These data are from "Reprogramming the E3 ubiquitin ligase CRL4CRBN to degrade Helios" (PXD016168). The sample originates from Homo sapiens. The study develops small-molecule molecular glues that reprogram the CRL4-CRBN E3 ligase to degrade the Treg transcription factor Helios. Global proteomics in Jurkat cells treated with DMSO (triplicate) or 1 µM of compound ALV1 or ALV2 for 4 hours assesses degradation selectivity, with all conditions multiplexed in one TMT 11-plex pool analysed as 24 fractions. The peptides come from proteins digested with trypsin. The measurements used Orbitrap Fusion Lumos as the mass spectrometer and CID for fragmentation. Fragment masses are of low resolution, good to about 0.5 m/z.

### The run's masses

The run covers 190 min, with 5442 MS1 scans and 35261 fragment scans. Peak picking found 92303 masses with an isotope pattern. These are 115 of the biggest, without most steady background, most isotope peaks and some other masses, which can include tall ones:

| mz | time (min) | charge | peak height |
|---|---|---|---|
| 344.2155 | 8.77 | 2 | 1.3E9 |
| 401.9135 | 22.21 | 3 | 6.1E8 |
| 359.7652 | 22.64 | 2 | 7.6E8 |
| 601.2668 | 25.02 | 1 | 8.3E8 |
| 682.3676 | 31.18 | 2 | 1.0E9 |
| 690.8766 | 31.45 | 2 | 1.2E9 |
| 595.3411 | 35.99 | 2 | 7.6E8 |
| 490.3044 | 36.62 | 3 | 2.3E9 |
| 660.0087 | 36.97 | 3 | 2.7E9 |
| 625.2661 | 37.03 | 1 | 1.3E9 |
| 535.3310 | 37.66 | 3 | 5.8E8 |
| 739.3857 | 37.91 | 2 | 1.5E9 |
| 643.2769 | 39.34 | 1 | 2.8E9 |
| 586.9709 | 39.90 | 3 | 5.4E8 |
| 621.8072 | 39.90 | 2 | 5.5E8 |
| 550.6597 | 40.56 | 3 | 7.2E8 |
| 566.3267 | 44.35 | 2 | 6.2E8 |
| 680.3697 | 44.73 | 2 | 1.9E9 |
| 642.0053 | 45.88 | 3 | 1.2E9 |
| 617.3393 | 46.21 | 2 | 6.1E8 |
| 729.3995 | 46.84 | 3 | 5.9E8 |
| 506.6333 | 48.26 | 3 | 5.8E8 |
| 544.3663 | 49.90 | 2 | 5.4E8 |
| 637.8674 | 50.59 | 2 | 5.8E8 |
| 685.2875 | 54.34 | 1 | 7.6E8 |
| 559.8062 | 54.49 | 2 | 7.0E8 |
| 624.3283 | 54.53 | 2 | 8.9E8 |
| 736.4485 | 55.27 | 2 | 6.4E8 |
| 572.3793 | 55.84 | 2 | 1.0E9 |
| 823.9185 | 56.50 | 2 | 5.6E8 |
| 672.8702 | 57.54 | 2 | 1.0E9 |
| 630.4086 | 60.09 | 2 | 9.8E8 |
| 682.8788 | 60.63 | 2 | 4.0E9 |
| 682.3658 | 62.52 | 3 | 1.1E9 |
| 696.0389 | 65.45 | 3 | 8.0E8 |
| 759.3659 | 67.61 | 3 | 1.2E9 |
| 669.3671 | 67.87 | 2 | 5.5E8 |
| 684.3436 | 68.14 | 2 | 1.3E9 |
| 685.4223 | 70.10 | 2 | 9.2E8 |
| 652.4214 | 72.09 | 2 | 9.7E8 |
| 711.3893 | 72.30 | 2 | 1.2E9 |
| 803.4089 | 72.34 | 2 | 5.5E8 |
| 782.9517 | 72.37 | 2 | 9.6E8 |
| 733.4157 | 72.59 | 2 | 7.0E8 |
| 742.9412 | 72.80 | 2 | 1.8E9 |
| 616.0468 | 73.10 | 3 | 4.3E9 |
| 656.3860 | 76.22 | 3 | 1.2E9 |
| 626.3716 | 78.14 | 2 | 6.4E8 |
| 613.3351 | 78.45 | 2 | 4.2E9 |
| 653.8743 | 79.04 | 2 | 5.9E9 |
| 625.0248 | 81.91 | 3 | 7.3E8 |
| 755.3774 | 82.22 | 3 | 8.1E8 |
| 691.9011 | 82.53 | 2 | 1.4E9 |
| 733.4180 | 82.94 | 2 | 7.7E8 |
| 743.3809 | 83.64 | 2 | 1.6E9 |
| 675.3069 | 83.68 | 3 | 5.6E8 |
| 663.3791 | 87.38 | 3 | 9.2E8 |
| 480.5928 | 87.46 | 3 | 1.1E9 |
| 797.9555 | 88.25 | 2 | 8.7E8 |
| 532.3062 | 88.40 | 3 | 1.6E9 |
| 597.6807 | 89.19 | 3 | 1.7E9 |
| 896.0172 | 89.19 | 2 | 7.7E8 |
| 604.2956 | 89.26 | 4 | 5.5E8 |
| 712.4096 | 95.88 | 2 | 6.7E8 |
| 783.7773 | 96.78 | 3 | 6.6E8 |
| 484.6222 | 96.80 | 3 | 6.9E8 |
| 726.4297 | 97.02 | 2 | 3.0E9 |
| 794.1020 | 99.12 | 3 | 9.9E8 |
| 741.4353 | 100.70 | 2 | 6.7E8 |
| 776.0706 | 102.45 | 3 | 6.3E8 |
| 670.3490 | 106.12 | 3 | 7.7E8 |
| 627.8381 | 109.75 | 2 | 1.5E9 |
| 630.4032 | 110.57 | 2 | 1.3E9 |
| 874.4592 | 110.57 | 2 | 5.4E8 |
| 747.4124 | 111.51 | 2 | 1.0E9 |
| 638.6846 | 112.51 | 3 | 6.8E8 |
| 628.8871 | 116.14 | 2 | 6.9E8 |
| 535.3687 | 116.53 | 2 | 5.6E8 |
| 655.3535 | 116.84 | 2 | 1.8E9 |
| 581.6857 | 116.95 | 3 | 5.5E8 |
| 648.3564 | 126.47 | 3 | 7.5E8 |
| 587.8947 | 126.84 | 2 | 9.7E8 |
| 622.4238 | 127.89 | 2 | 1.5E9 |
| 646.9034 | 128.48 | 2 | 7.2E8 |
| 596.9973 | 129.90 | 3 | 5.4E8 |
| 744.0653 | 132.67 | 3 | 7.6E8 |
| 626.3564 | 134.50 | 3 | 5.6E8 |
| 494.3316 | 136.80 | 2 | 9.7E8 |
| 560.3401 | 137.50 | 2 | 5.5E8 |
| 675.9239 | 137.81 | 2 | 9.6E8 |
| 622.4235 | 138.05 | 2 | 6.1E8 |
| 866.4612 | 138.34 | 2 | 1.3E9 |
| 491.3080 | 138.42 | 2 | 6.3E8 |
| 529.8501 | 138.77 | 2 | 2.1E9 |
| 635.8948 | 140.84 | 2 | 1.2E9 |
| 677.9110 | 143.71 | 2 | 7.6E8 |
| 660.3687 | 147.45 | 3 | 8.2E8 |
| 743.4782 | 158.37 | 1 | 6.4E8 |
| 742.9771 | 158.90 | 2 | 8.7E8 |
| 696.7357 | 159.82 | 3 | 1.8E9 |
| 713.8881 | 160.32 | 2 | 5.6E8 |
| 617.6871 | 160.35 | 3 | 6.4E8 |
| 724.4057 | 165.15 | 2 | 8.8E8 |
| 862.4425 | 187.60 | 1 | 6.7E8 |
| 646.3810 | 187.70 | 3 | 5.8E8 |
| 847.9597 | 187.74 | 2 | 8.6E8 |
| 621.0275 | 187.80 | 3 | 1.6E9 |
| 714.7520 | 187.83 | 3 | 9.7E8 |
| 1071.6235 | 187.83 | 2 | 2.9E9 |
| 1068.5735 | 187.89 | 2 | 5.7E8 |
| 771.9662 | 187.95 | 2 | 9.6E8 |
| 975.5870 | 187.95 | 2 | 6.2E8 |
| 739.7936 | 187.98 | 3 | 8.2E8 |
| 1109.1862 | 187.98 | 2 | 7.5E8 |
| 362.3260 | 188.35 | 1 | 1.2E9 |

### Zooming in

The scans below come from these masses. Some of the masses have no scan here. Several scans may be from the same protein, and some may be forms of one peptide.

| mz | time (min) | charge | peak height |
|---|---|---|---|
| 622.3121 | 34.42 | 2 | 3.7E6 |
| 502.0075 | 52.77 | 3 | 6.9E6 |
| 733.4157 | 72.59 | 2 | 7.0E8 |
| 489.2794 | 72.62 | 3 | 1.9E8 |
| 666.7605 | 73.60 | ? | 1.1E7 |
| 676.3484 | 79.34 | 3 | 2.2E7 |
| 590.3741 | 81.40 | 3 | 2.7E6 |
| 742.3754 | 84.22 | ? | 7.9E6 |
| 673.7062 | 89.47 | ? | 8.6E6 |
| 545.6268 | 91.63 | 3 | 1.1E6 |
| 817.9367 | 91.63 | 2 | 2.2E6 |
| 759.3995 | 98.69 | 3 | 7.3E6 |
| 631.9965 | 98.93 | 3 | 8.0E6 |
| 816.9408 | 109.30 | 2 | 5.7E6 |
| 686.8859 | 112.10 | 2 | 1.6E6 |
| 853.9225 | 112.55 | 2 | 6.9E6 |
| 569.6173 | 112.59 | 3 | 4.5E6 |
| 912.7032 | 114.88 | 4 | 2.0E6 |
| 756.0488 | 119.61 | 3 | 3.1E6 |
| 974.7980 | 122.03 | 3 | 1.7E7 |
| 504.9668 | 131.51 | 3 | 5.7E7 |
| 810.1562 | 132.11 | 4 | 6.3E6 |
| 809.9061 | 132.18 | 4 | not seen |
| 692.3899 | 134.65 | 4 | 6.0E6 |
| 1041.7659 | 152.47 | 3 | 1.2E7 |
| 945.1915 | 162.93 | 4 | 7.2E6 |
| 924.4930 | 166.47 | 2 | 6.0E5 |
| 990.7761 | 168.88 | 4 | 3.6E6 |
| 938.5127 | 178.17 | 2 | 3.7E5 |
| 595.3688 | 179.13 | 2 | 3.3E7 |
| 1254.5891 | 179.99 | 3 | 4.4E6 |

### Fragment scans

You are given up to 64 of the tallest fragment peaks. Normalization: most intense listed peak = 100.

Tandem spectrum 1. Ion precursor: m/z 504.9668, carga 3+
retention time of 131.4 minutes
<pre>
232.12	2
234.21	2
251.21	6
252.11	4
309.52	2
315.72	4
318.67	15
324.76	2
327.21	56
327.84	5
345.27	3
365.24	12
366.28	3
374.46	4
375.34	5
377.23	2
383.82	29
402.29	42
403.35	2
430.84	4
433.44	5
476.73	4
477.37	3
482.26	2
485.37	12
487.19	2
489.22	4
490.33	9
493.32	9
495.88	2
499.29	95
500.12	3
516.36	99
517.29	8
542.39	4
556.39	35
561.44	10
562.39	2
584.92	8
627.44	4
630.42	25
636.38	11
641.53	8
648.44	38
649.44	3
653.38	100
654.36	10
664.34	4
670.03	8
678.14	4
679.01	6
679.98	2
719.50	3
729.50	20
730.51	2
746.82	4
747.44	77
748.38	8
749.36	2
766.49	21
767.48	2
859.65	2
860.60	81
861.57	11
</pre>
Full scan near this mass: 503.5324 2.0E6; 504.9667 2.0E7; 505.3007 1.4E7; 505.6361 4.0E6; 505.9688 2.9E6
Likeliest peptide: (tmt)-FLASVLHNGLGR (99%)
Protein: Large ribosomal subunit protein mL43 (MRPL43, Q8N983)
Fragment matches: {"232.12": "y2", "327.21": "y6²⁺", "345.27": "y3", "377.23": "b1", "383.82": "y7²⁺", "402.29": "y4", "403.35": "y4 iso1", "430.84": "b6²⁺", "433.44": "y8²⁺", "490.33": "b2", "516.36": "y5", "517.29": "y5 iso1", "556.39": "b8²⁺", "561.44": "b3", "562.39": "b3 iso1", "584.92": "b9²⁺", "630.42": "b4-H2O", "636.38": "y6-NH3", "641.53": "b10²⁺", "648.44": "b4", "649.44": "b4 iso1", "653.38": "y6", "654.36": "y6 iso1", "670.03": "b11²⁺", "729.50": "b5-H2O", "730.51": "b5-H2O iso1", "747.44": "b5", "748.38": "b5 iso1", "766.49": "y7", "767.48": "y7 iso1", "860.60": "b6", "861.57": "b6 iso1"}

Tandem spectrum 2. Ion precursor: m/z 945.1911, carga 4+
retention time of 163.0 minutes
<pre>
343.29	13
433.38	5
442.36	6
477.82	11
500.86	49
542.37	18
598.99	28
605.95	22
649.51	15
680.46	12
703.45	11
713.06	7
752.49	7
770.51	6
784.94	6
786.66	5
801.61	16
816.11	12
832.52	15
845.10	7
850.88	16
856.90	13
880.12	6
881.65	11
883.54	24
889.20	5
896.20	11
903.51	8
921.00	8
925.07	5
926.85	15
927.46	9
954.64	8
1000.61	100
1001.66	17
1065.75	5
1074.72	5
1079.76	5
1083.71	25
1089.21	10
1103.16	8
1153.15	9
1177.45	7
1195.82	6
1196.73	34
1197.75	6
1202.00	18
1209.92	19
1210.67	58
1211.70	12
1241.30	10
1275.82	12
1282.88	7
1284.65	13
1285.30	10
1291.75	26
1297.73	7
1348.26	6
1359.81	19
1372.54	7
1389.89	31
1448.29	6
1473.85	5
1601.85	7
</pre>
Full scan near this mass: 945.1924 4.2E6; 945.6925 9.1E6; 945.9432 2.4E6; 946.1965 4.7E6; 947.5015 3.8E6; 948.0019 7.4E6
Likeliest peptide: (tmt)-IPQDSIAEIYNQC(cam)EEQGM(ox)ESPLPAEDDNAIR (99%)
Protein: Nuclear pore complex protein Nup107 (NUP107, P57740)
Fragment matches: {"343.29": "b1", "442.36": "b6²⁺", "477.82": "b7²⁺", "500.86": "y9²⁺", "542.37": "b8²⁺", "598.99": "b9²⁺", "605.95": "y11²⁺", "649.51": "y12²⁺", "680.46": "b10²⁺", "703.45": "y6", "752.49": "b5-H2O", "770.51": "b5", "801.61": "b12²⁺", "816.11": "y15²⁺", "832.52": "y7", "880.12": "y16²⁺", "881.65": "b13²⁺", "883.54": "b6", "903.51": "y8", "954.64": "b7", "1000.61": "y9", "1001.66": "y9 iso1", "1074.72": "b16²⁺", "1083.71": "b8", "1089.21": "y19²⁺", "1103.16": "b17²⁺", "1153.15": "y20²⁺", "1196.73": "b9", "1197.75": "b9 iso1", "1209.92": "y21²⁺", "1210.67": "y11", "1211.70": "y11 iso1", "1241.30": "b19²⁺", "1275.82": "b20-H2O²⁺", "1284.65": "b20²⁺", "1291.75": "y22²⁺", "1297.73": "y12", "1348.26": "y23²⁺", "1359.81": "b10", "1389.89": "b22²⁺", "1448.29": "y25²⁺", "1473.85": "b11", "1601.85": "b12"}

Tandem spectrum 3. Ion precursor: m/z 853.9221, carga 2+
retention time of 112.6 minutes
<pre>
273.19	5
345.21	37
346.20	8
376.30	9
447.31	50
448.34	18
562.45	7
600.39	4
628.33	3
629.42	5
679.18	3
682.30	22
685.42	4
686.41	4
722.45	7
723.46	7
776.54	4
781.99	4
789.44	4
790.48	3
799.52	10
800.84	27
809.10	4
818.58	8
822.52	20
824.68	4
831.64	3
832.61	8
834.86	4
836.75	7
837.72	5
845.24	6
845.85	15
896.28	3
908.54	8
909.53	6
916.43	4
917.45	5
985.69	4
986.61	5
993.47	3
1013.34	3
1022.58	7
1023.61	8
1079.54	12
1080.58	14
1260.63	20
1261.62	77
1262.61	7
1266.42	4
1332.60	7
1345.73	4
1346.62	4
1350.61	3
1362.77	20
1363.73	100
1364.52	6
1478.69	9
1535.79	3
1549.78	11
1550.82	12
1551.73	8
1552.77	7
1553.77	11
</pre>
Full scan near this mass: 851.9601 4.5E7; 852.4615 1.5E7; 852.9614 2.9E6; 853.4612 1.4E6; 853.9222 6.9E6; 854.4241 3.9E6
Likeliest peptide: (tmt)-DPWGNWC(cam)DAK(tmt) (99%)
Protein: Deubiquitinase MYSM1 (MYSM1, Q5VVJ2)
Fragment matches: {"345.21": "b1", "376.30": "y1", "447.31": "y2", "448.34": "y2 iso1", "562.45": "y3", "600.39": "a3", "628.33": "b3", "682.30": "y9²⁺", "685.42": "b4", "722.45": "y4", "799.52": "b5", "845.85": "p-NH3²⁺", "908.54": "y5", "909.53": "y5 iso1", "1022.58": "y6", "1079.54": "y7", "1260.63": "b8", "1345.73": "y9-NH3", "1346.62": "y9-NH3 iso1", "1362.77": "y9"}

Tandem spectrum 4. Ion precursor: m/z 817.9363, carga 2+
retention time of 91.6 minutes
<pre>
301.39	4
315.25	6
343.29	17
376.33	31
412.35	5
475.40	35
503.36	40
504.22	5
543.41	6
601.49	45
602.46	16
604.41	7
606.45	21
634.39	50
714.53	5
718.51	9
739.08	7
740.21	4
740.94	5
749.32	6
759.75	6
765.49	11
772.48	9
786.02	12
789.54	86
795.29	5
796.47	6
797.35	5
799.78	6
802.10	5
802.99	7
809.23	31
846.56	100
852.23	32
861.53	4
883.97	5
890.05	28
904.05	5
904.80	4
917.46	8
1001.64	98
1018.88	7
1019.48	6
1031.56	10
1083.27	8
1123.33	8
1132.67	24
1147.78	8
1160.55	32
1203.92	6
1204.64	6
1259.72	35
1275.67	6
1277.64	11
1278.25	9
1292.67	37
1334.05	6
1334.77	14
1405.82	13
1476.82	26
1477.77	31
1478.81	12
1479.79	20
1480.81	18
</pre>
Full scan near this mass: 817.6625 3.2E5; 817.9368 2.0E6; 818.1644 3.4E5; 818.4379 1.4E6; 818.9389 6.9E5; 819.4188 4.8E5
Likeliest peptide: (tmt)-LC(cam)MPDANEVK(tmt) (99%)
Protein: Inositol polyphosphate 5-phosphatase OCRL (OCRL, Q01968)
Fragment matches: {"315.25": "a1", "343.29": "b1", "376.33": "y1", "475.40": "y2 or a2", "503.36": "b2", "504.22": "b2 iso1", "604.41": "y3", "606.45": "a3", "634.39": "b3", "718.51": "y4", "772.48": "y5-NH3", "789.54": "y5", "809.23": "p-H2O²⁺", "846.56": "b5", "917.46": "b6", "1001.64": "y7", "1031.56": "b7", "1132.67": "y8", "1160.55": "b8", "1259.72": "b9", "1275.67": "y9-NH3", "1292.67": "y9"}

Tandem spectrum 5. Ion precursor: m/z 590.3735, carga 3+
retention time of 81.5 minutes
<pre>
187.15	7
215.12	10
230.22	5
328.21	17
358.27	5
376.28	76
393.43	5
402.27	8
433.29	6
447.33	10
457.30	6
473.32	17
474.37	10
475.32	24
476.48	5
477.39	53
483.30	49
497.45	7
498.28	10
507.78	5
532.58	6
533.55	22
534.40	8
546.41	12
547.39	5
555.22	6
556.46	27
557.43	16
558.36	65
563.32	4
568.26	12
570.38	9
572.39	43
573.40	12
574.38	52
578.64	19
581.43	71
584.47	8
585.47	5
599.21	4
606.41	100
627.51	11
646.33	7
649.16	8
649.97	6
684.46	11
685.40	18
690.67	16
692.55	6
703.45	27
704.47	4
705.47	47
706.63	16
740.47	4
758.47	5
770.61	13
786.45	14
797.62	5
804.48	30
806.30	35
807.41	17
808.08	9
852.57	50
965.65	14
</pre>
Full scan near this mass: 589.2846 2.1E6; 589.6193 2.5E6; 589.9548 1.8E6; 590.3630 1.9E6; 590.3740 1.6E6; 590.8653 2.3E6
Likeliest peptide: (tmt)-QIEASVVAIRPK(tmt) (80%); alternatively anything else (20%)
Protein: Trophinin (TRO, Q12816), if the peptide is right
Fragment matches: {"376.28": "y1", "473.32": "y2", "572.39": "a3", "584.47": "p-H2O³⁺", "649.16": "b10²⁺", "740.47": "b5-H2O", "758.47": "b5"}

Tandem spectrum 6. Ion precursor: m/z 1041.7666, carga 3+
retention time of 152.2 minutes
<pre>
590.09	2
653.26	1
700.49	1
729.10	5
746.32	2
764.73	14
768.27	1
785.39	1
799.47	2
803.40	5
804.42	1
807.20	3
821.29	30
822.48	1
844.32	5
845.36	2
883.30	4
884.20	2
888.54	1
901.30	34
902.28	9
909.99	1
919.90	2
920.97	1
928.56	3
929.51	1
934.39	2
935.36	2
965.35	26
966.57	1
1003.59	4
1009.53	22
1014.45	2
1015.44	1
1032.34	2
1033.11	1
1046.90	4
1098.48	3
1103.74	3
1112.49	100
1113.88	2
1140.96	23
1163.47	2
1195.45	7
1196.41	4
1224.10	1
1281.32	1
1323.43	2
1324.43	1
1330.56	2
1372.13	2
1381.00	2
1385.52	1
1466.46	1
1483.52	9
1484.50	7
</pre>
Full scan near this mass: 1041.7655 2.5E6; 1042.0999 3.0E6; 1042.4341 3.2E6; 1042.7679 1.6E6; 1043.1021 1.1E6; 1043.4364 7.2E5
Likeliest peptide: (tmt)-ENQVVELHYDAIC(cam)QYMGPS(ph)DTDDD (75%); alternatively (tmt)-ENQVVELHYDAIC(cam)QYMGPSDT(ph)DDD (15%)
Too few site-determining ions to place the modification firmly.
Protein: G-patch domain and KOW motifs-containing protein (GPKOW, Q92917)
Fragment matches for the leading candidate: {"746.32": "y7-H3PO4", "764.73": "b11²⁺", "803.40": "y8-H3PO4", "804.42": "y8-H3PO4 iso1", "821.29": "b12²⁺", "844.32": "y7", "845.36": "y7 iso1", "883.30": "y8-H2O", "884.20": "y8-H2O iso1", "901.30": "y8", "902.28": "y8 iso1", "928.56": "b6", "929.51": "b6 iso1", "934.39": "y9-H3PO4", "965.35": "b14²⁺", "1009.53": "p-H3PO4³⁺", "1014.45": "y9-H2O", "1015.44": "y9-H2O iso1", "1032.34": "y9", "1098.48": "y18²⁺", "1112.49": "b16²⁺", "1140.96": "b17²⁺", "1195.45": "y10", "1196.41": "y10 iso1", "1385.52": "y12-H3PO4", "1483.52": "y12", "1484.50": "y12 iso1"}

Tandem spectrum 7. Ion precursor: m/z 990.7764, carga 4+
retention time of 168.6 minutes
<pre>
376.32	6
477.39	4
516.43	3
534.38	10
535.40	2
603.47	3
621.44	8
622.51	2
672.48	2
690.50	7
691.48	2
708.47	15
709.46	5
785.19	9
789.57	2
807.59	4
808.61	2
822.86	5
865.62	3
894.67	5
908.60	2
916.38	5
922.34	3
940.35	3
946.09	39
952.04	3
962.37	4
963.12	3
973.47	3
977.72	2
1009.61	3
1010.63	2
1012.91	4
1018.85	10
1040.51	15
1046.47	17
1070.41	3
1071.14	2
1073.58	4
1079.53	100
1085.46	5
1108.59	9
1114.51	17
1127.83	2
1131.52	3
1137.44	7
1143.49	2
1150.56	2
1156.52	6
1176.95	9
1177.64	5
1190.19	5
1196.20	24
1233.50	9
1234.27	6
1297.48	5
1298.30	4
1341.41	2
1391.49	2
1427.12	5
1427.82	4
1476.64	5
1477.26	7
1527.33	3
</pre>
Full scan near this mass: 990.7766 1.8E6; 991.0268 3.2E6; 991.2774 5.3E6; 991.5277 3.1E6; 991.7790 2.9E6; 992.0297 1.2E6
Likeliest peptide: (tmt)-QIPFPSGTPLHANSM(ox)VSENVIQSTAVTTVSSGTK(tmt) (90%)
Protein: Aminoacyl tRNA synthase complex-interacting multifunctional protein 1 (AIMP1, Q12904)
Fragment matches: {"376.32": "y1", "477.39": "y2", "516.43": "y3-H2O", "534.38": "y3", "535.40": "y3 iso1", "603.47": "y4-H2O", "621.44": "y4", "622.51": "y4 iso1", "690.50": "y5-H2O", "708.47": "y5", "709.46": "y5 iso1", "789.57": "y6-H2O", "807.59": "y6", "808.61": "y6 iso1", "908.60": "y7", "1009.61": "y8", "1010.63": "y8 iso1", "1040.51": "b8-NH3", "1108.59": "y9", "1176.95": "b20²⁺", "1233.50": "b21²⁺"}

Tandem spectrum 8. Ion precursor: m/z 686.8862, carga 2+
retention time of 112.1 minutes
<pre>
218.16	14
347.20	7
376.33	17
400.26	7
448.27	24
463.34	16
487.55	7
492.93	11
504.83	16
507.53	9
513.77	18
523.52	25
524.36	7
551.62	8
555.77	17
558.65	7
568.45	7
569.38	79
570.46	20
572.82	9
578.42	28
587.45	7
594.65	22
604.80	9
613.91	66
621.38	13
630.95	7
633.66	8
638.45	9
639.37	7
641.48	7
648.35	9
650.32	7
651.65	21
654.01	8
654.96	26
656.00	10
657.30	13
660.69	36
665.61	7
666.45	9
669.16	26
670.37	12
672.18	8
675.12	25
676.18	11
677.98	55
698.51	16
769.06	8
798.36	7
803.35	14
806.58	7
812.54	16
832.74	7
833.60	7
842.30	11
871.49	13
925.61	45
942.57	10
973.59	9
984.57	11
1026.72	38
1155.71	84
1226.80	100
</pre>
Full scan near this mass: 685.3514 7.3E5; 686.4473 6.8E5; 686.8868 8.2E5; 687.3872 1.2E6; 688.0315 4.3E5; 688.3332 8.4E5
Likeliest peptide: (tmt)-GLGLGANLTEAQ (99%)
Protein: G-patch domain and KOW motifs-containing protein (GPKOW, Q92917)
Fragment matches: {"218.16": "y2", "347.20": "y3", "400.26": "b2", "448.27": "y4", "570.46": "b4", "677.98": "p-H2O²⁺", "698.51": "b6", "803.35": "y8", "812.54": "b7", "925.61": "b8", "973.59": "y10", "1026.72": "b9", "1155.71": "b10", "1226.80": "b11"}

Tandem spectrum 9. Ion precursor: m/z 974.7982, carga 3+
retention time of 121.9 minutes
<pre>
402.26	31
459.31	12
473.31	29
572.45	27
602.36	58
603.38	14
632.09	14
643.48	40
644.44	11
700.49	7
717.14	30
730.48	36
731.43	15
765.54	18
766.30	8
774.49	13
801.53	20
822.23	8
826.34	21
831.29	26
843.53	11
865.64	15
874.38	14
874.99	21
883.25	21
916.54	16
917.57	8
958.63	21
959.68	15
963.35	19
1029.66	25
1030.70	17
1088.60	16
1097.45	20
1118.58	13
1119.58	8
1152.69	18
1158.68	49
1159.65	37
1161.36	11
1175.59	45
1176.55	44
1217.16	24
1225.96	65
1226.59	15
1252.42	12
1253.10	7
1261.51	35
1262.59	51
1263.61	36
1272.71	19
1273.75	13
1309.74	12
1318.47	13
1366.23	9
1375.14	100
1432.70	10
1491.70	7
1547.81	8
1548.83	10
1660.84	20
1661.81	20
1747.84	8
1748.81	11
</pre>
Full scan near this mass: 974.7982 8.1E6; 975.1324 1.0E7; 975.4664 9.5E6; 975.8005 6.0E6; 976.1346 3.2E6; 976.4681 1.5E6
Likeliest peptide: (tmt)-GATLAGTDLENC(cam)DLSGC(cam)DLQEANLR (99%)
Protein: BTB/POZ domain-containing protein KCTD9 (KCTD9, Q7L273)
Fragment matches: {"402.26": "y3", "459.31": "b3", "473.31": "y4", "572.45": "b4", "602.36": "y5", "603.38": "y5 iso1", "632.09": "y11²⁺", "643.48": "b5", "644.44": "b5 iso1", "700.49": "b6", "717.14": "b12²⁺", "730.48": "y6", "731.43": "y6 iso1", "765.54": "b13-H2O²⁺", "774.49": "b13²⁺", "801.53": "b7", "822.23": "b14-H2O²⁺", "826.34": "y14²⁺ or y7-NH3", "831.29": "b14²⁺", "843.53": "y7", "865.64": "b15-H2O²⁺", "883.25": "y15²⁺", "916.54": "b8", "917.57": "b8 iso1", "958.63": "y8", "959.68": "y8 iso1", "1029.66": "b9", "1030.70": "b9 iso1", "1097.45": "b19²⁺", "1118.58": "y9", "1119.58": "y9 iso1", "1158.68": "b10", "1159.65": "b10 iso1", "1161.36": "b20²⁺", "1175.59": "y10", "1225.96": "b21²⁺", "1261.51": "b22²⁺", "1262.59": "y11", "1263.61": "y11 iso1", "1272.71": "b11", "1273.75": "b11 iso1", "1318.47": "b23²⁺ or y24²⁺", "1432.70": "b12", "1547.81": "b13", "1660.84": "b14", "1661.81": "b14 iso1", "1747.84": "b15", "1748.81": "b15 iso1"}

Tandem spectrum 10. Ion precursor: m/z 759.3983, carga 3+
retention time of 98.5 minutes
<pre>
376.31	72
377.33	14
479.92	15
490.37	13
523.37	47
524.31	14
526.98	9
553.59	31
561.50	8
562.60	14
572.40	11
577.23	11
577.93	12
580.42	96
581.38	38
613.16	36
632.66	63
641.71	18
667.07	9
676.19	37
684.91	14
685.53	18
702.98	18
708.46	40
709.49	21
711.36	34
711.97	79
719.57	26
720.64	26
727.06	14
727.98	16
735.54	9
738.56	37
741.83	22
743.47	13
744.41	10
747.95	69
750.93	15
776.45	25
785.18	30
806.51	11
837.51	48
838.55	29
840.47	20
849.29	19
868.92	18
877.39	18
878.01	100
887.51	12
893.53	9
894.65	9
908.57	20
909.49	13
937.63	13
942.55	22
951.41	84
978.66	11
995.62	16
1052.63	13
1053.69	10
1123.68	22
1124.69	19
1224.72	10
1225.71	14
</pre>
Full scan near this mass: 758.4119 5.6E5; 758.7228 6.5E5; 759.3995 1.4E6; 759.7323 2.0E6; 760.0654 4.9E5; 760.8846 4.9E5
Likeliest peptide: (tmt)-AVTAFSSTETGSAEQGFK(tmt) (99%)
Protein: Protein PRRC2B (PRRC2B, Q5JSZ5)
Fragment matches: {"376.31": "y1", "377.33": "y1 iso1", "523.37": "y2", "524.31": "y2 iso1", "526.98": "y8²⁺", "553.59": "b9-H2O²⁺", "562.60": "b9²⁺", "572.40": "b4", "580.42": "y3", "581.38": "y3 iso1", "613.16": "b10²⁺", "641.71": "b11²⁺ or y10²⁺", "684.91": "b12²⁺", "708.46": "y4", "709.49": "y4 iso1", "711.36": "b13-H2O²⁺", "719.57": "b5", "785.18": "b14²⁺", "806.51": "b6", "837.51": "y5", "838.55": "y5 iso1", "849.29": "b15²⁺", "877.39": "b16²⁺", "893.53": "b7", "908.57": "y6", "909.49": "y6 iso1", "951.41": "b17²⁺", "995.62": "y7", "1052.63": "y8", "1053.69": "y8 iso1", "1123.68": "b9", "1124.69": "b9 iso1", "1224.72": "b10"}

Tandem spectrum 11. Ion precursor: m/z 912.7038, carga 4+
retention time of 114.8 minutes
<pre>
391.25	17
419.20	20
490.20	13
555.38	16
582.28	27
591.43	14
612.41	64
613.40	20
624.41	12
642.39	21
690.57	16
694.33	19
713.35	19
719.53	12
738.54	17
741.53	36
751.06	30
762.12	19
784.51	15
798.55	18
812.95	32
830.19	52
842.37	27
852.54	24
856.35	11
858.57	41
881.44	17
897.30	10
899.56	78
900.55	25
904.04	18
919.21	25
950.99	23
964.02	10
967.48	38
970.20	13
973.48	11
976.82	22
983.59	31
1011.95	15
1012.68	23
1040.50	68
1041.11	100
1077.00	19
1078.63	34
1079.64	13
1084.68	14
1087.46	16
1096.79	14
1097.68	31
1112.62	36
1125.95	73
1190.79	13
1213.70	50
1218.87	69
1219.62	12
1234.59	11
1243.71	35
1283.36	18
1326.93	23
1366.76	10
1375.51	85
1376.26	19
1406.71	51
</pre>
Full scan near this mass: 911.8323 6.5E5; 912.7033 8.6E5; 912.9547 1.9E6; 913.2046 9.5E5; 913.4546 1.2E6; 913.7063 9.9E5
Likeliest peptide: (tmt)-EPVSVGTPSEGEGLGADGQEHK(tmt)EDTFDVFR (99%)
Protein: SURP and G-patch domain-containing protein 2 (SUGP2, Q8IX01)
Fragment matches: {"555.38": "b3", "624.41": "b4-H2O", "642.39": "b4", "694.33": "y16³⁺", "741.53": "b5", "751.06": "y18³⁺", "762.12": "y10²⁺", "784.51": "y6", "798.55": "b6", "812.95": "y20³⁺", "881.44": "y7-H2O or b7-H2O", "899.56": "y7 or b7", "919.21": "y13²⁺", "950.99": "y24³⁺", "970.20": "y25³⁺", "976.82": "y14²⁺", "1011.95": "y15²⁺", "1040.50": "y16²⁺", "1125.95": "y18²⁺", "1218.87": "y20²⁺", "1283.36": "y21²⁺", "1326.93": "y22²⁺", "1375.51": "y23²⁺ or b23²⁺"}

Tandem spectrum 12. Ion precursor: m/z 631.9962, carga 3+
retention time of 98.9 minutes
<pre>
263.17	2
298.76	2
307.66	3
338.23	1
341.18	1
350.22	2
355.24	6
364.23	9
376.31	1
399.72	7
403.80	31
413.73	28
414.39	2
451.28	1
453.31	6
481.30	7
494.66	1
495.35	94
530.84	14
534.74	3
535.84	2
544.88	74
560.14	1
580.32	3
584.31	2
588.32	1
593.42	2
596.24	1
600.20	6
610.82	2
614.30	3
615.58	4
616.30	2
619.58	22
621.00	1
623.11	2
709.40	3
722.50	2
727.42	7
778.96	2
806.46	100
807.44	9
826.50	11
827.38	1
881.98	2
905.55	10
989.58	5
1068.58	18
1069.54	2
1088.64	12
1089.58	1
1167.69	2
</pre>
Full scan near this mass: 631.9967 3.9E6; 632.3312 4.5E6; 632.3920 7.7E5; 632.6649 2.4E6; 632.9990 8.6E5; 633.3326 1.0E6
Likeliest peptide: (tmt)-HC(cam)SLVYVPEEIYR (99%)
Protein: Leucine-rich repeat-containing protein 1 (LRRC1, Q9BTT6)
Fragment matches: {"307.66": "b3²⁺", "364.23": "b4²⁺", "403.80": "y6²⁺", "413.73": "b5²⁺", "453.31": "y7²⁺", "495.35": "b6²⁺", "534.74": "y8²⁺", "544.88": "b7²⁺", "580.32": "y4", "614.30": "b3", "727.42": "b4", "806.46": "y6", "807.44": "y6 iso1", "826.50": "b5", "827.38": "b5 iso1", "905.55": "y7", "989.58": "b6", "1068.58": "y8", "1069.54": "y8 iso1", "1088.64": "b7", "1089.58": "b7 iso1"}

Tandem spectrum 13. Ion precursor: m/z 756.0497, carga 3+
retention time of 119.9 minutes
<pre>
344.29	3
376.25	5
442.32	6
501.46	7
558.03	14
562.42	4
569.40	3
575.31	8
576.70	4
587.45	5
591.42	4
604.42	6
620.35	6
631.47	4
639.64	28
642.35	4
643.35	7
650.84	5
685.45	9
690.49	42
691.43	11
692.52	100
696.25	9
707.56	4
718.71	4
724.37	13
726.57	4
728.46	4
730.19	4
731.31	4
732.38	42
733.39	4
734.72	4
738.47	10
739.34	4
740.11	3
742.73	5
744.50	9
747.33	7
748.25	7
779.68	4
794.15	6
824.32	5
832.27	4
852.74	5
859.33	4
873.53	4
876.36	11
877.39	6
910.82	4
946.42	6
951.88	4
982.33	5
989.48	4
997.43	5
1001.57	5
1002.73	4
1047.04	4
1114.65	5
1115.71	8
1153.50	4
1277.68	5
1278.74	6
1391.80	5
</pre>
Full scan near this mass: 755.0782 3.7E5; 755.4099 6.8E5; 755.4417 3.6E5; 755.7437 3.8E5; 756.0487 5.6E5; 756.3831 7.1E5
Likeliest peptide: (tmt)-TLWNQELYIQQDNSER (90%)
Protein: G-patch domain and KOW motifs-containing protein (GPKOW, Q92917)
Fragment matches: {"558.03": "b7²⁺", "620.35": "y5", "639.64": "b8²⁺", "696.25": "b9²⁺", "731.31": "y6-NH3", "744.50": "b4", "859.33": "y7-NH3", "876.36": "y7", "877.39": "y7 iso1", "989.48": "y8", "1001.57": "b6", "1114.65": "b7", "1277.68": "b8"}

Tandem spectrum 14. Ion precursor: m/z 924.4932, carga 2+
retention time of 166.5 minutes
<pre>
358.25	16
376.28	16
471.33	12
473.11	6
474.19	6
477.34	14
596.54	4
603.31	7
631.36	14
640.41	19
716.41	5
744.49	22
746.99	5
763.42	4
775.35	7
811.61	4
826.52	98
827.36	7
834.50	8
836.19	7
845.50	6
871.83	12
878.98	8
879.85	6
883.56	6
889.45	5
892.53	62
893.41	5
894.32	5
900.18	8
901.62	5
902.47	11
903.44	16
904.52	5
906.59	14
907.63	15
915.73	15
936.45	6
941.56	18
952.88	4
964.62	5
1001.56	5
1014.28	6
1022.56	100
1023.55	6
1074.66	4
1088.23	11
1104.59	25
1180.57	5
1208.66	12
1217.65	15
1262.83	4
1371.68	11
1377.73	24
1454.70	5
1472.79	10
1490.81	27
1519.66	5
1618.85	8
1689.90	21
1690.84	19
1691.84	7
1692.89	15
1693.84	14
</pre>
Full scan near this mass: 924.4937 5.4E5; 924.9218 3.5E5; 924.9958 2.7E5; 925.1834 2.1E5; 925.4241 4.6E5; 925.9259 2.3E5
Likeliest peptide: (tmt)-QLC(cam)LYDWYTK(tmt) (99%)
Protein: Acylamino-acid-releasing enzyme (APEH, P13798)
Fragment matches: {"358.25": "b1", "376.28": "y1", "471.33": "b2", "477.34": "y2", "603.31": "a3", "631.36": "b3", "640.41": "y3", "716.41": "a4", "744.49": "b4", "826.52": "y4", "827.36": "y4 iso1", "889.45": "b5-H2O", "907.63": "b5", "915.73": "p-H2O²⁺", "941.56": "y5", "1022.56": "b6", "1023.55": "b6 iso1", "1104.59": "y6", "1180.57": "a7", "1208.66": "b7", "1217.65": "y7", "1371.68": "b8", "1377.73": "y8", "1454.70": "b9-H2O", "1472.79": "b9", "1490.81": "y9"}

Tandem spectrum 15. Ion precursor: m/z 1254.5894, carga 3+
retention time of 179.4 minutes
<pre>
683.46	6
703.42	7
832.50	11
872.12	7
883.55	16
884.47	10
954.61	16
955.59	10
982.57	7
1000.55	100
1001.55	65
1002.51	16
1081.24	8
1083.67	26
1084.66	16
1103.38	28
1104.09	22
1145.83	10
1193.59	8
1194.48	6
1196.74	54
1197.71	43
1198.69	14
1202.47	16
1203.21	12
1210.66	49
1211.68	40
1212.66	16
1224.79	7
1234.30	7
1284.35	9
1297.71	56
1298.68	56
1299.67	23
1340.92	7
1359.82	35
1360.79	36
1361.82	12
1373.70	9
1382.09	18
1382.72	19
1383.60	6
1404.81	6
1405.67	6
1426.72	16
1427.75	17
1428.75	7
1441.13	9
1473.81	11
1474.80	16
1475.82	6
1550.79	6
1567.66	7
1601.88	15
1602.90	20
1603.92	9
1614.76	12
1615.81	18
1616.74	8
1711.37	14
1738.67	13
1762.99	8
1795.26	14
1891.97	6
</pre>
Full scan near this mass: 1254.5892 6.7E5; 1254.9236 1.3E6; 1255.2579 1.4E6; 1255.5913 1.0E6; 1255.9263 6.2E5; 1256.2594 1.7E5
Compared with scan 2, the neutral mass is about 15.99 Da lighter. Shared peaks include scan 2's b11, b12, b17²⁺, y6, y7, y9, y11 and y12. Shifted by that mass, divided by the ion's charge: scan 2's b22²⁺ to 1382.09, y16²⁺ to 872.12, y19²⁺ to 1081.24.
Likeliest peptide: (tmt)-IPQDSIAEIYNQC(cam)EEQGMESPLPAEDDNAIR (99%)
Protein: Nuclear pore complex protein Nup107 (NUP107, P57740)
Fragment matches: {"683.46": "b4", "703.42": "y6", "832.50": "y7", "872.12": "y16²⁺", "883.55": "b6", "884.47": "b6 iso1", "954.61": "b7", "955.59": "b7 iso1", "982.57": "y9-H2O", "1000.55": "y9", "1001.55": "y9 iso1", "1081.24": "y19²⁺", "1083.67": "b8", "1084.66": "b8 iso1", "1103.38": "b17²⁺", "1196.74": "b9", "1197.71": "b9 iso1", "1202.47": "y21²⁺", "1210.66": "y11", "1211.68": "y11 iso1", "1297.71": "y12", "1298.68": "y12 iso1", "1359.82": "b10", "1360.79": "b10 iso1", "1382.09": "b22²⁺", "1404.81": "y24²⁺", "1426.72": "y13", "1427.75": "y13 iso1", "1473.81": "b11", "1601.88": "b12", "1614.76": "y15"}

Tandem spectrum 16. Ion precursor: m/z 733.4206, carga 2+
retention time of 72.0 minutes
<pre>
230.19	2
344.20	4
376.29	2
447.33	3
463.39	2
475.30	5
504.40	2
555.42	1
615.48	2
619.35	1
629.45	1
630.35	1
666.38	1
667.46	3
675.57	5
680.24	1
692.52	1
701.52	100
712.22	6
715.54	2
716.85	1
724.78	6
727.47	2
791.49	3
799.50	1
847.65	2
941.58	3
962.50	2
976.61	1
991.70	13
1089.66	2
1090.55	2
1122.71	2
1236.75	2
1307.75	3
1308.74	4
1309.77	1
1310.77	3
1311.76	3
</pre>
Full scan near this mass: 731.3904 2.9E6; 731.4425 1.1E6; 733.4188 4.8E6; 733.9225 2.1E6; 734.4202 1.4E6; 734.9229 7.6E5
Likeliest peptide: (tmt)-M(ox)LEGDLVSK(tmt) (90%)
Protein: Tudor domain-containing protein 7 (TDRD7, Q8NHU6)
Fragment matches: {"376.29": "y1", "463.39": "y2", "675.57": "y4", "791.49": "b5", "847.65": "y6", "1090.55": "b8"}

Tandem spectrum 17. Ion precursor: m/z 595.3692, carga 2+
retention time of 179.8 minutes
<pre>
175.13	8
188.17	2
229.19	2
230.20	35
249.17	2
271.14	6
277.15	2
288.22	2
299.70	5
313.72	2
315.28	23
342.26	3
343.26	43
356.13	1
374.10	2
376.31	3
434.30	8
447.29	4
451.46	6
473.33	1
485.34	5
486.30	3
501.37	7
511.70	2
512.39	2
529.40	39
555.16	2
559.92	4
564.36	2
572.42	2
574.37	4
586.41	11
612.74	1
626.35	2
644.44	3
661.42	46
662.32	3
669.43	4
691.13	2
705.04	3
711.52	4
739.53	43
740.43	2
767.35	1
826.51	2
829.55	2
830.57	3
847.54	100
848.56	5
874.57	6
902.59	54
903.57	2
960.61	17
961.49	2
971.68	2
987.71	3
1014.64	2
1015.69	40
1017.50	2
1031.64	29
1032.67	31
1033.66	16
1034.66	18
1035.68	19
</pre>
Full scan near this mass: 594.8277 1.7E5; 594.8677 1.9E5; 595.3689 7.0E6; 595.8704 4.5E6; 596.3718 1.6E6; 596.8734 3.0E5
Likeliest peptide: (tmt)-IWPLYLR (99%)
Protein: Pre-mRNA-splicing factor SYF1 (XAB2, Q9HCS7)
Fragment matches: {"175.13": "y1", "271.14": "y2-NH3", "288.22": "y2", "315.28": "a1", "343.26": "b1", "434.30": "y3-NH3", "451.46": "y3", "501.37": "a2", "529.40": "b2", "586.41": "p-H2O²⁺", "644.44": "y5-NH3", "661.42": "y5", "662.32": "y5 iso1", "711.52": "a4", "739.53": "b4", "740.43": "b4 iso1", "829.55": "y6-H2O", "830.57": "y6-NH3", "847.54": "y6", "848.56": "y6 iso1", "874.57": "a5", "902.59": "b5", "903.57": "b5 iso1", "987.71": "a6", "1015.69": "b6"}

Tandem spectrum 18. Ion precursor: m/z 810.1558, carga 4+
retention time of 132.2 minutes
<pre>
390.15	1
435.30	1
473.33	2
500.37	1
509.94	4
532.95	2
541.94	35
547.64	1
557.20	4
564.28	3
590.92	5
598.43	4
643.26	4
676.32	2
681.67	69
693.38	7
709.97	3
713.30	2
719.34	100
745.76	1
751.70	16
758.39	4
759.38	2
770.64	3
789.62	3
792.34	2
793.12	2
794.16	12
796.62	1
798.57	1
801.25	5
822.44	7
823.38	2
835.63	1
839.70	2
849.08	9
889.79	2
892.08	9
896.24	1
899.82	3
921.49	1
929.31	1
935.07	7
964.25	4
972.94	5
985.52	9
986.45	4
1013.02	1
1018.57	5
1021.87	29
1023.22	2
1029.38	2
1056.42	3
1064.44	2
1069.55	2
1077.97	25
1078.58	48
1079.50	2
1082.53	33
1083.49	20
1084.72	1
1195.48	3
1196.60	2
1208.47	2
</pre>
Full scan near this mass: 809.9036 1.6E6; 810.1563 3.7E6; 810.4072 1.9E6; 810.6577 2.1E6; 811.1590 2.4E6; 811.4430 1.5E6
Likeliest peptide: (tmt)-LSRPERPDLVFEEEDLPYEEEIM(ox)R with an M+1 precursor (99%)
Protein: Pre-mRNA-splicing factor SYF1 (XAB2, Q9HCS7)
Fragment matches: {"541.94": "y8²⁺", "564.28": "y4", "590.92": "b8²⁺", "598.43": "y9²⁺", "681.67": "b15³⁺", "693.38": "y5", "719.34": "b16³⁺", "751.70": "b17³⁺", "770.64": "b11²⁺", "822.44": "y6", "823.38": "y6 iso1", "849.08": "b19³⁺", "892.08": "b20³⁺", "899.82": "b13²⁺", "985.52": "y7", "986.45": "y7 iso1", "1021.87": "b15²⁺ or b23³⁺", "1082.53": "y8", "1083.49": "y8 iso1", "1195.48": "y9", "1196.60": "y9 iso1", "1208.47": "b18²⁺"}

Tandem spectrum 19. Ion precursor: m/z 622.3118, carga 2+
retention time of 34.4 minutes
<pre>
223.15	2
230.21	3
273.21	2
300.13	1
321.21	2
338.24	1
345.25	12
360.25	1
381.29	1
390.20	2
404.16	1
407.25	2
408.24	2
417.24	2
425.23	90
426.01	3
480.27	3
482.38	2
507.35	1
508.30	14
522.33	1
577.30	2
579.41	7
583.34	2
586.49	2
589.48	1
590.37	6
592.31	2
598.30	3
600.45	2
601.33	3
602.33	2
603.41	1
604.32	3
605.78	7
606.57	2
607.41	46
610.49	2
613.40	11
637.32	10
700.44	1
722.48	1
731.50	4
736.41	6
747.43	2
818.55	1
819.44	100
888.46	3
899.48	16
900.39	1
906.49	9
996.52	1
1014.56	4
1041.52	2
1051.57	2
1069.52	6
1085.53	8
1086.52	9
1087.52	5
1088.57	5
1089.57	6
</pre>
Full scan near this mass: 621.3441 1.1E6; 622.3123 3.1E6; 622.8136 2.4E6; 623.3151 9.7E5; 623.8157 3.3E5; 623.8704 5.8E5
Likeliest peptide: (tmt)-DYVPDSYR (99%)
Protein: Protein PRRC2B (PRRC2B, Q5JSZ5)
Fragment matches: {"338.24": "y2", "345.25": "b1", "408.24": "y3-NH3", "425.23": "y3", "480.27": "a2", "508.30": "b2", "579.41": "a3", "590.37": "b3-NH3", "607.41": "b3", "613.40": "p-H2O²⁺", "637.32": "y5", "736.41": "y6", "819.44": "b5", "888.46": "b6-H2O", "899.48": "y7", "900.39": "y7 iso1", "906.49": "b6", "1051.57": "b7-H2O", "1069.52": "b7"}

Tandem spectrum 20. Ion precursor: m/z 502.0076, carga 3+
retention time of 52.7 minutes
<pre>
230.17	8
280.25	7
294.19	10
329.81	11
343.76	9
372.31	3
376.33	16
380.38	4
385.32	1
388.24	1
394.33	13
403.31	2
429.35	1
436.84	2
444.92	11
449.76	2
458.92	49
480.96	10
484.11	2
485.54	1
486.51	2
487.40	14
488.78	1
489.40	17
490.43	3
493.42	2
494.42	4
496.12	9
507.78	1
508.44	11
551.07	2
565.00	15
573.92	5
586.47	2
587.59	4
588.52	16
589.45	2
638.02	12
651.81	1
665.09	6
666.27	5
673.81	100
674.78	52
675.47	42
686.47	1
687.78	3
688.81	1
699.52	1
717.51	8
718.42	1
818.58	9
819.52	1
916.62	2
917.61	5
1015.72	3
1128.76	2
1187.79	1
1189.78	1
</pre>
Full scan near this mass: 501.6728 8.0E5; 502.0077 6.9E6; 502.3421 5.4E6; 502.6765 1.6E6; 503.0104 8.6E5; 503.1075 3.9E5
Likeliest peptide: (tmt)-K(tmt)VTEVIK(tmt) (99%)
Protein: Uncharacterized protein CXorf38 (CXorf38, Q8TB03)
Fragment matches: {"294.19": "b1²⁺", "343.76": "b2²⁺", "376.33": "y1", "394.33": "b3²⁺", "458.92": "b4²⁺", "489.40": "y2", "490.43": "y2 iso1", "496.12": "p-H2O³⁺", "508.44": "b5²⁺", "565.00": "b6²⁺", "587.59": "b1", "588.52": "y3", "589.45": "y3 iso1", "717.51": "y4", "718.42": "y4 iso1", "818.58": "y5", "819.52": "y5 iso1", "916.62": "b4", "917.61": "y6", "1015.72": "b5", "1128.76": "b6"}

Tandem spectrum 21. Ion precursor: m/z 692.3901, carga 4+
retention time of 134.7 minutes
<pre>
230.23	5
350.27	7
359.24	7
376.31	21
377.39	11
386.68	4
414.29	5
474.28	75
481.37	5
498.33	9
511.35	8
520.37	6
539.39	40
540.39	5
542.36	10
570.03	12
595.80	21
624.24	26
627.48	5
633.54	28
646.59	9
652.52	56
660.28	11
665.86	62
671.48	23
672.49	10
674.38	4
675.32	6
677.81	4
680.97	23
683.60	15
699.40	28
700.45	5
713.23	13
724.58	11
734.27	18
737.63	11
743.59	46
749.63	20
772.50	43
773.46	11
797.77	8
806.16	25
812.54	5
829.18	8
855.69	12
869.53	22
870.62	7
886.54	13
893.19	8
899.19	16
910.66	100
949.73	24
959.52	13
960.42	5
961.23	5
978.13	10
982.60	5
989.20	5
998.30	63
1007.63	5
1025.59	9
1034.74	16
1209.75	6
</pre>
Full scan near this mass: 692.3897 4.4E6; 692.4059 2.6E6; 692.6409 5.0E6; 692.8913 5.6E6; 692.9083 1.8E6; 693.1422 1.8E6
Likeliest peptide: (tmt)-ALQETPTSVLLHHQIGLC(cam)YK(tmt) (99%)
Protein: Antiviral innate immune response effector IFIT1 (IFIT1, P09914)
Fragment matches: {"350.27": "y3²⁺", "359.24": "y1-NH3", "376.31": "y1", "414.29": "b2", "539.39": "y2", "540.39": "y2 iso1", "542.36": "b3", "595.80": "b14³⁺", "633.54": "y14³⁺ or b15³⁺", "652.52": "b16³⁺", "665.86": "y15³⁺", "671.48": "b4", "672.49": "b4 iso1", "699.40": "y3", "700.45": "y3 iso1", "743.59": "b18³⁺", "749.63": "y10²⁺", "772.50": "b5", "773.46": "b5 iso1", "806.16": "y11²⁺", "812.54": "y4", "829.18": "b13²⁺", "855.69": "y12²⁺", "869.53": "y5 or b6", "893.19": "b14²⁺", "899.19": "y13²⁺", "949.73": "y14²⁺ or b15²⁺", "978.13": "b16²⁺", "982.60": "y6", "989.20": "y15-H2O²⁺", "998.30": "y15²⁺", "1025.59": "b17-H2O²⁺", "1034.74": "b17²⁺"}

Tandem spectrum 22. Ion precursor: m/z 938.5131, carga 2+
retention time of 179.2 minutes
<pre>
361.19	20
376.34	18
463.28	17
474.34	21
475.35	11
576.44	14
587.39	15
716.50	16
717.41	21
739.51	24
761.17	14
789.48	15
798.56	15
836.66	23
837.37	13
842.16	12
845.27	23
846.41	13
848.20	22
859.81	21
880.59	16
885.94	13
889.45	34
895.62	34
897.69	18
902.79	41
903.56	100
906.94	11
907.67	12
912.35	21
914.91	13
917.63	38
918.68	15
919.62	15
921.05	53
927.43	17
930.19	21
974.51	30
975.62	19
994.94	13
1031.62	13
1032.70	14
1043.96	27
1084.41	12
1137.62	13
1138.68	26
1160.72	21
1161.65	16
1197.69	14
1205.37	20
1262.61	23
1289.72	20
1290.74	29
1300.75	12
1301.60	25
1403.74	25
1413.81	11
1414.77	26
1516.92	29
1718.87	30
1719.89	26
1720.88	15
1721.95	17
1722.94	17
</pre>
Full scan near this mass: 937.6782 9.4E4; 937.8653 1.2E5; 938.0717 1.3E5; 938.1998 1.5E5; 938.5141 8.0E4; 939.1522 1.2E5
Likeliest peptide: (tmt)-MLLEEEYYLSK(tmt) (99%)
Protein: Deubiquitinase MYSM1 (MYSM1, Q5VVJ2)
Fragment matches: {"361.19": "b1", "376.34": "y1", "463.28": "y2", "474.34": "b2", "576.44": "y3", "587.39": "b3", "716.50": "b4", "739.51": "y4", "902.79": "y5", "974.51": "b6", "975.62": "b6 iso1", "1031.62": "y6", "1137.62": "b7", "1160.72": "y7", "1161.65": "y7 iso1", "1289.72": "y8", "1300.75": "b8", "1413.81": "b9"}

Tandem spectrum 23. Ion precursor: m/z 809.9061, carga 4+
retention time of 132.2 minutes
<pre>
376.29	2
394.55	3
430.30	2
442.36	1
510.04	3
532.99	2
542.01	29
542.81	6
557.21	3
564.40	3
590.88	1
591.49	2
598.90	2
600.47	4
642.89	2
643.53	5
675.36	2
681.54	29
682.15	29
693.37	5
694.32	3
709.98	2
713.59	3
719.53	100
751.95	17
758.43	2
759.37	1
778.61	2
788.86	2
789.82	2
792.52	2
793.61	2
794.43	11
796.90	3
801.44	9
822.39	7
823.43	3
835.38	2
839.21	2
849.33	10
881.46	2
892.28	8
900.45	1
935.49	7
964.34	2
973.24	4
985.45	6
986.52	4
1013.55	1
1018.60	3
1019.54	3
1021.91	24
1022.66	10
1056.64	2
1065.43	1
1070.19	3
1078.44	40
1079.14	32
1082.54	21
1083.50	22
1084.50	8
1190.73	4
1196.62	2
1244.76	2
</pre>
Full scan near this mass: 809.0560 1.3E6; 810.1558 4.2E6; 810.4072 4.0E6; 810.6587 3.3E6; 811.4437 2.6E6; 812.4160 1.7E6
Likeliest peptide: (tmt)-LSRPERPDLVFEEEDLPYEEEIM(ox)R (99%)
Protein: Pre-mRNA-splicing factor SYF1 (XAB2, Q9HCS7)
Fragment matches: {"542.01": "y8²⁺", "564.40": "y4", "681.54": "b15³⁺", "693.37": "y5", "694.32": "y5 iso1", "719.53": "b16³⁺", "794.43": "b5-H2O", "822.39": "y6", "823.43": "y6 iso1", "849.33": "y13²⁺", "985.45": "y7", "986.52": "y7 iso1", "1021.91": "b15²⁺ or b23³⁺", "1078.44": "b16²⁺", "1082.54": "y8"}

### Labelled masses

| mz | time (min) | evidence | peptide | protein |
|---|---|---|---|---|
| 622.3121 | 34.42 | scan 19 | (tmt)-DYVPDSYR | PRRC2B |
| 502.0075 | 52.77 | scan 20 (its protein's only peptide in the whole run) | (tmt)-K(tmt)VTEVIK(tmt) | CXorf38 (rests on one peptide) |
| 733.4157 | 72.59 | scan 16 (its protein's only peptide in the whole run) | (tmt)-M(ox)LEGDLVSK(tmt) | TDRD7 (rests on one peptide) |
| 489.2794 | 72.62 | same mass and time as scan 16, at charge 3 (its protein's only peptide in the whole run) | (tmt)-M(ox)LEGDLVSK(tmt) | TDRD7 (rests on one peptide) |
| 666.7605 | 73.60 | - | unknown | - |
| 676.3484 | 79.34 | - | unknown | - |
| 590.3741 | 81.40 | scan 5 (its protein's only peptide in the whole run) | (tmt)-QIEASVVAIRPK(tmt) (uncertain) | TRO, if the peptide is right (rests on one peptide) |
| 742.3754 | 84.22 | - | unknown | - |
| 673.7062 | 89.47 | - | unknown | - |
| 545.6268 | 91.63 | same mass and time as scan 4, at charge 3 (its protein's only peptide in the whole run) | (tmt)-LC(cam)MPDANEVK(tmt) | OCRL (rests on one peptide) |
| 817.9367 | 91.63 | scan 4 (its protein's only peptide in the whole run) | (tmt)-LC(cam)MPDANEVK(tmt) | OCRL (rests on one peptide) |
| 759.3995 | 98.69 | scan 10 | (tmt)-AVTAFSSTETGSAEQGFK(tmt) | PRRC2B |
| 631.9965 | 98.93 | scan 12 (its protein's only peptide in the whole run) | (tmt)-HC(cam)SLVYVPEEIYR | LRRC1 (rests on one peptide) |
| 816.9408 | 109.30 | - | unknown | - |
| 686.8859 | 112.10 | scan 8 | (tmt)-GLGLGANLTEAQ | GPKOW |
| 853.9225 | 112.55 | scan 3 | (tmt)-DPWGNWC(cam)DAK(tmt) | MYSM1 |
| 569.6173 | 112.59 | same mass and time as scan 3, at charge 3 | (tmt)-DPWGNWC(cam)DAK(tmt) | MYSM1 |
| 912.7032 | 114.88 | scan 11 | (tmt)-EPVSVGTPSEGEGLGADGQEHK(tmt)EDTFDVFR | SUGP2 |
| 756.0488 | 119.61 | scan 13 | (tmt)-TLWNQELYIQQDNSER | GPKOW |
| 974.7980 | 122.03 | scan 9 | (tmt)-GATLAGTDLENC(cam)DLSGC(cam)DLQEANLR | KCTD9 |
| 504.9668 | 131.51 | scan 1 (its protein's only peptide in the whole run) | (tmt)-FLASVLHNGLGR | MRPL43 (rests on one peptide) |
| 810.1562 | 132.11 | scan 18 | (tmt)-LSRPERPDLVFEEEDLPYEEEIM(ox)R with an M+1 precursor | XAB2 |
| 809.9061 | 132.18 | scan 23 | (tmt)-LSRPERPDLVFEEEDLPYEEEIM(ox)R | XAB2 |
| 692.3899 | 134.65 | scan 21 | (tmt)-ALQETPTSVLLHHQIGLC(cam)YK(tmt) | IFIT1 |
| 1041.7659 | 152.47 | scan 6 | (tmt)-ENQVVELHYDAIC(cam)QYMGPS(ph)DTDDD (site uncertain) | GPKOW |
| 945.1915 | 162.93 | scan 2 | (tmt)-IPQDSIAEIYNQC(cam)EEQGM(ox)ESPLPAEDDNAIR | NUP107 |
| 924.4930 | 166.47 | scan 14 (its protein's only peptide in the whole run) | (tmt)-QLC(cam)LYDWYTK(tmt) | APEH (rests on one peptide) |
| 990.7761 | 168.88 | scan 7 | (tmt)-QIPFPSGTPLHANSM(ox)VSENVIQSTAVTTVSSGTK(tmt) | AIMP1 |
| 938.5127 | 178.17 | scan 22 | (tmt)-MLLEEEYYLSK(tmt) | MYSM1 |
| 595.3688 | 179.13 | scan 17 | (tmt)-IWPLYLR | XAB2 |
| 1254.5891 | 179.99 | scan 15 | (tmt)-IPQDSIAEIYNQC(cam)EEQGMESPLPAEDDNAIR | NUP107 |

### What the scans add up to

- Scans 3 and 22: 2 peptides of Deubiquitinase MYSM1 (MYSM1, Q5VVJ2). These scans cover residues 68-78 and 507-516 of its 828 residues.
- Scans 6, 8 and 13: 3 peptides of G-patch domain and KOW motifs-containing protein (GPKOW, Q92917). These scans cover residues 202-213, 316-331 and 453-476 of its 476 residues.
- Scans 10 and 19: 2 peptides of Protein PRRC2B (PRRC2B, Q5JSZ5). These scans cover residues 1254-1261 and 1648-1665 of its 2229 residues.
- Scans 17, 18 and 23: 2 peptides of Pre-mRNA-splicing factor SYF1 (XAB2, Q9HCS7). These scans cover residues 7-30 and 148-154 of its 855 residues.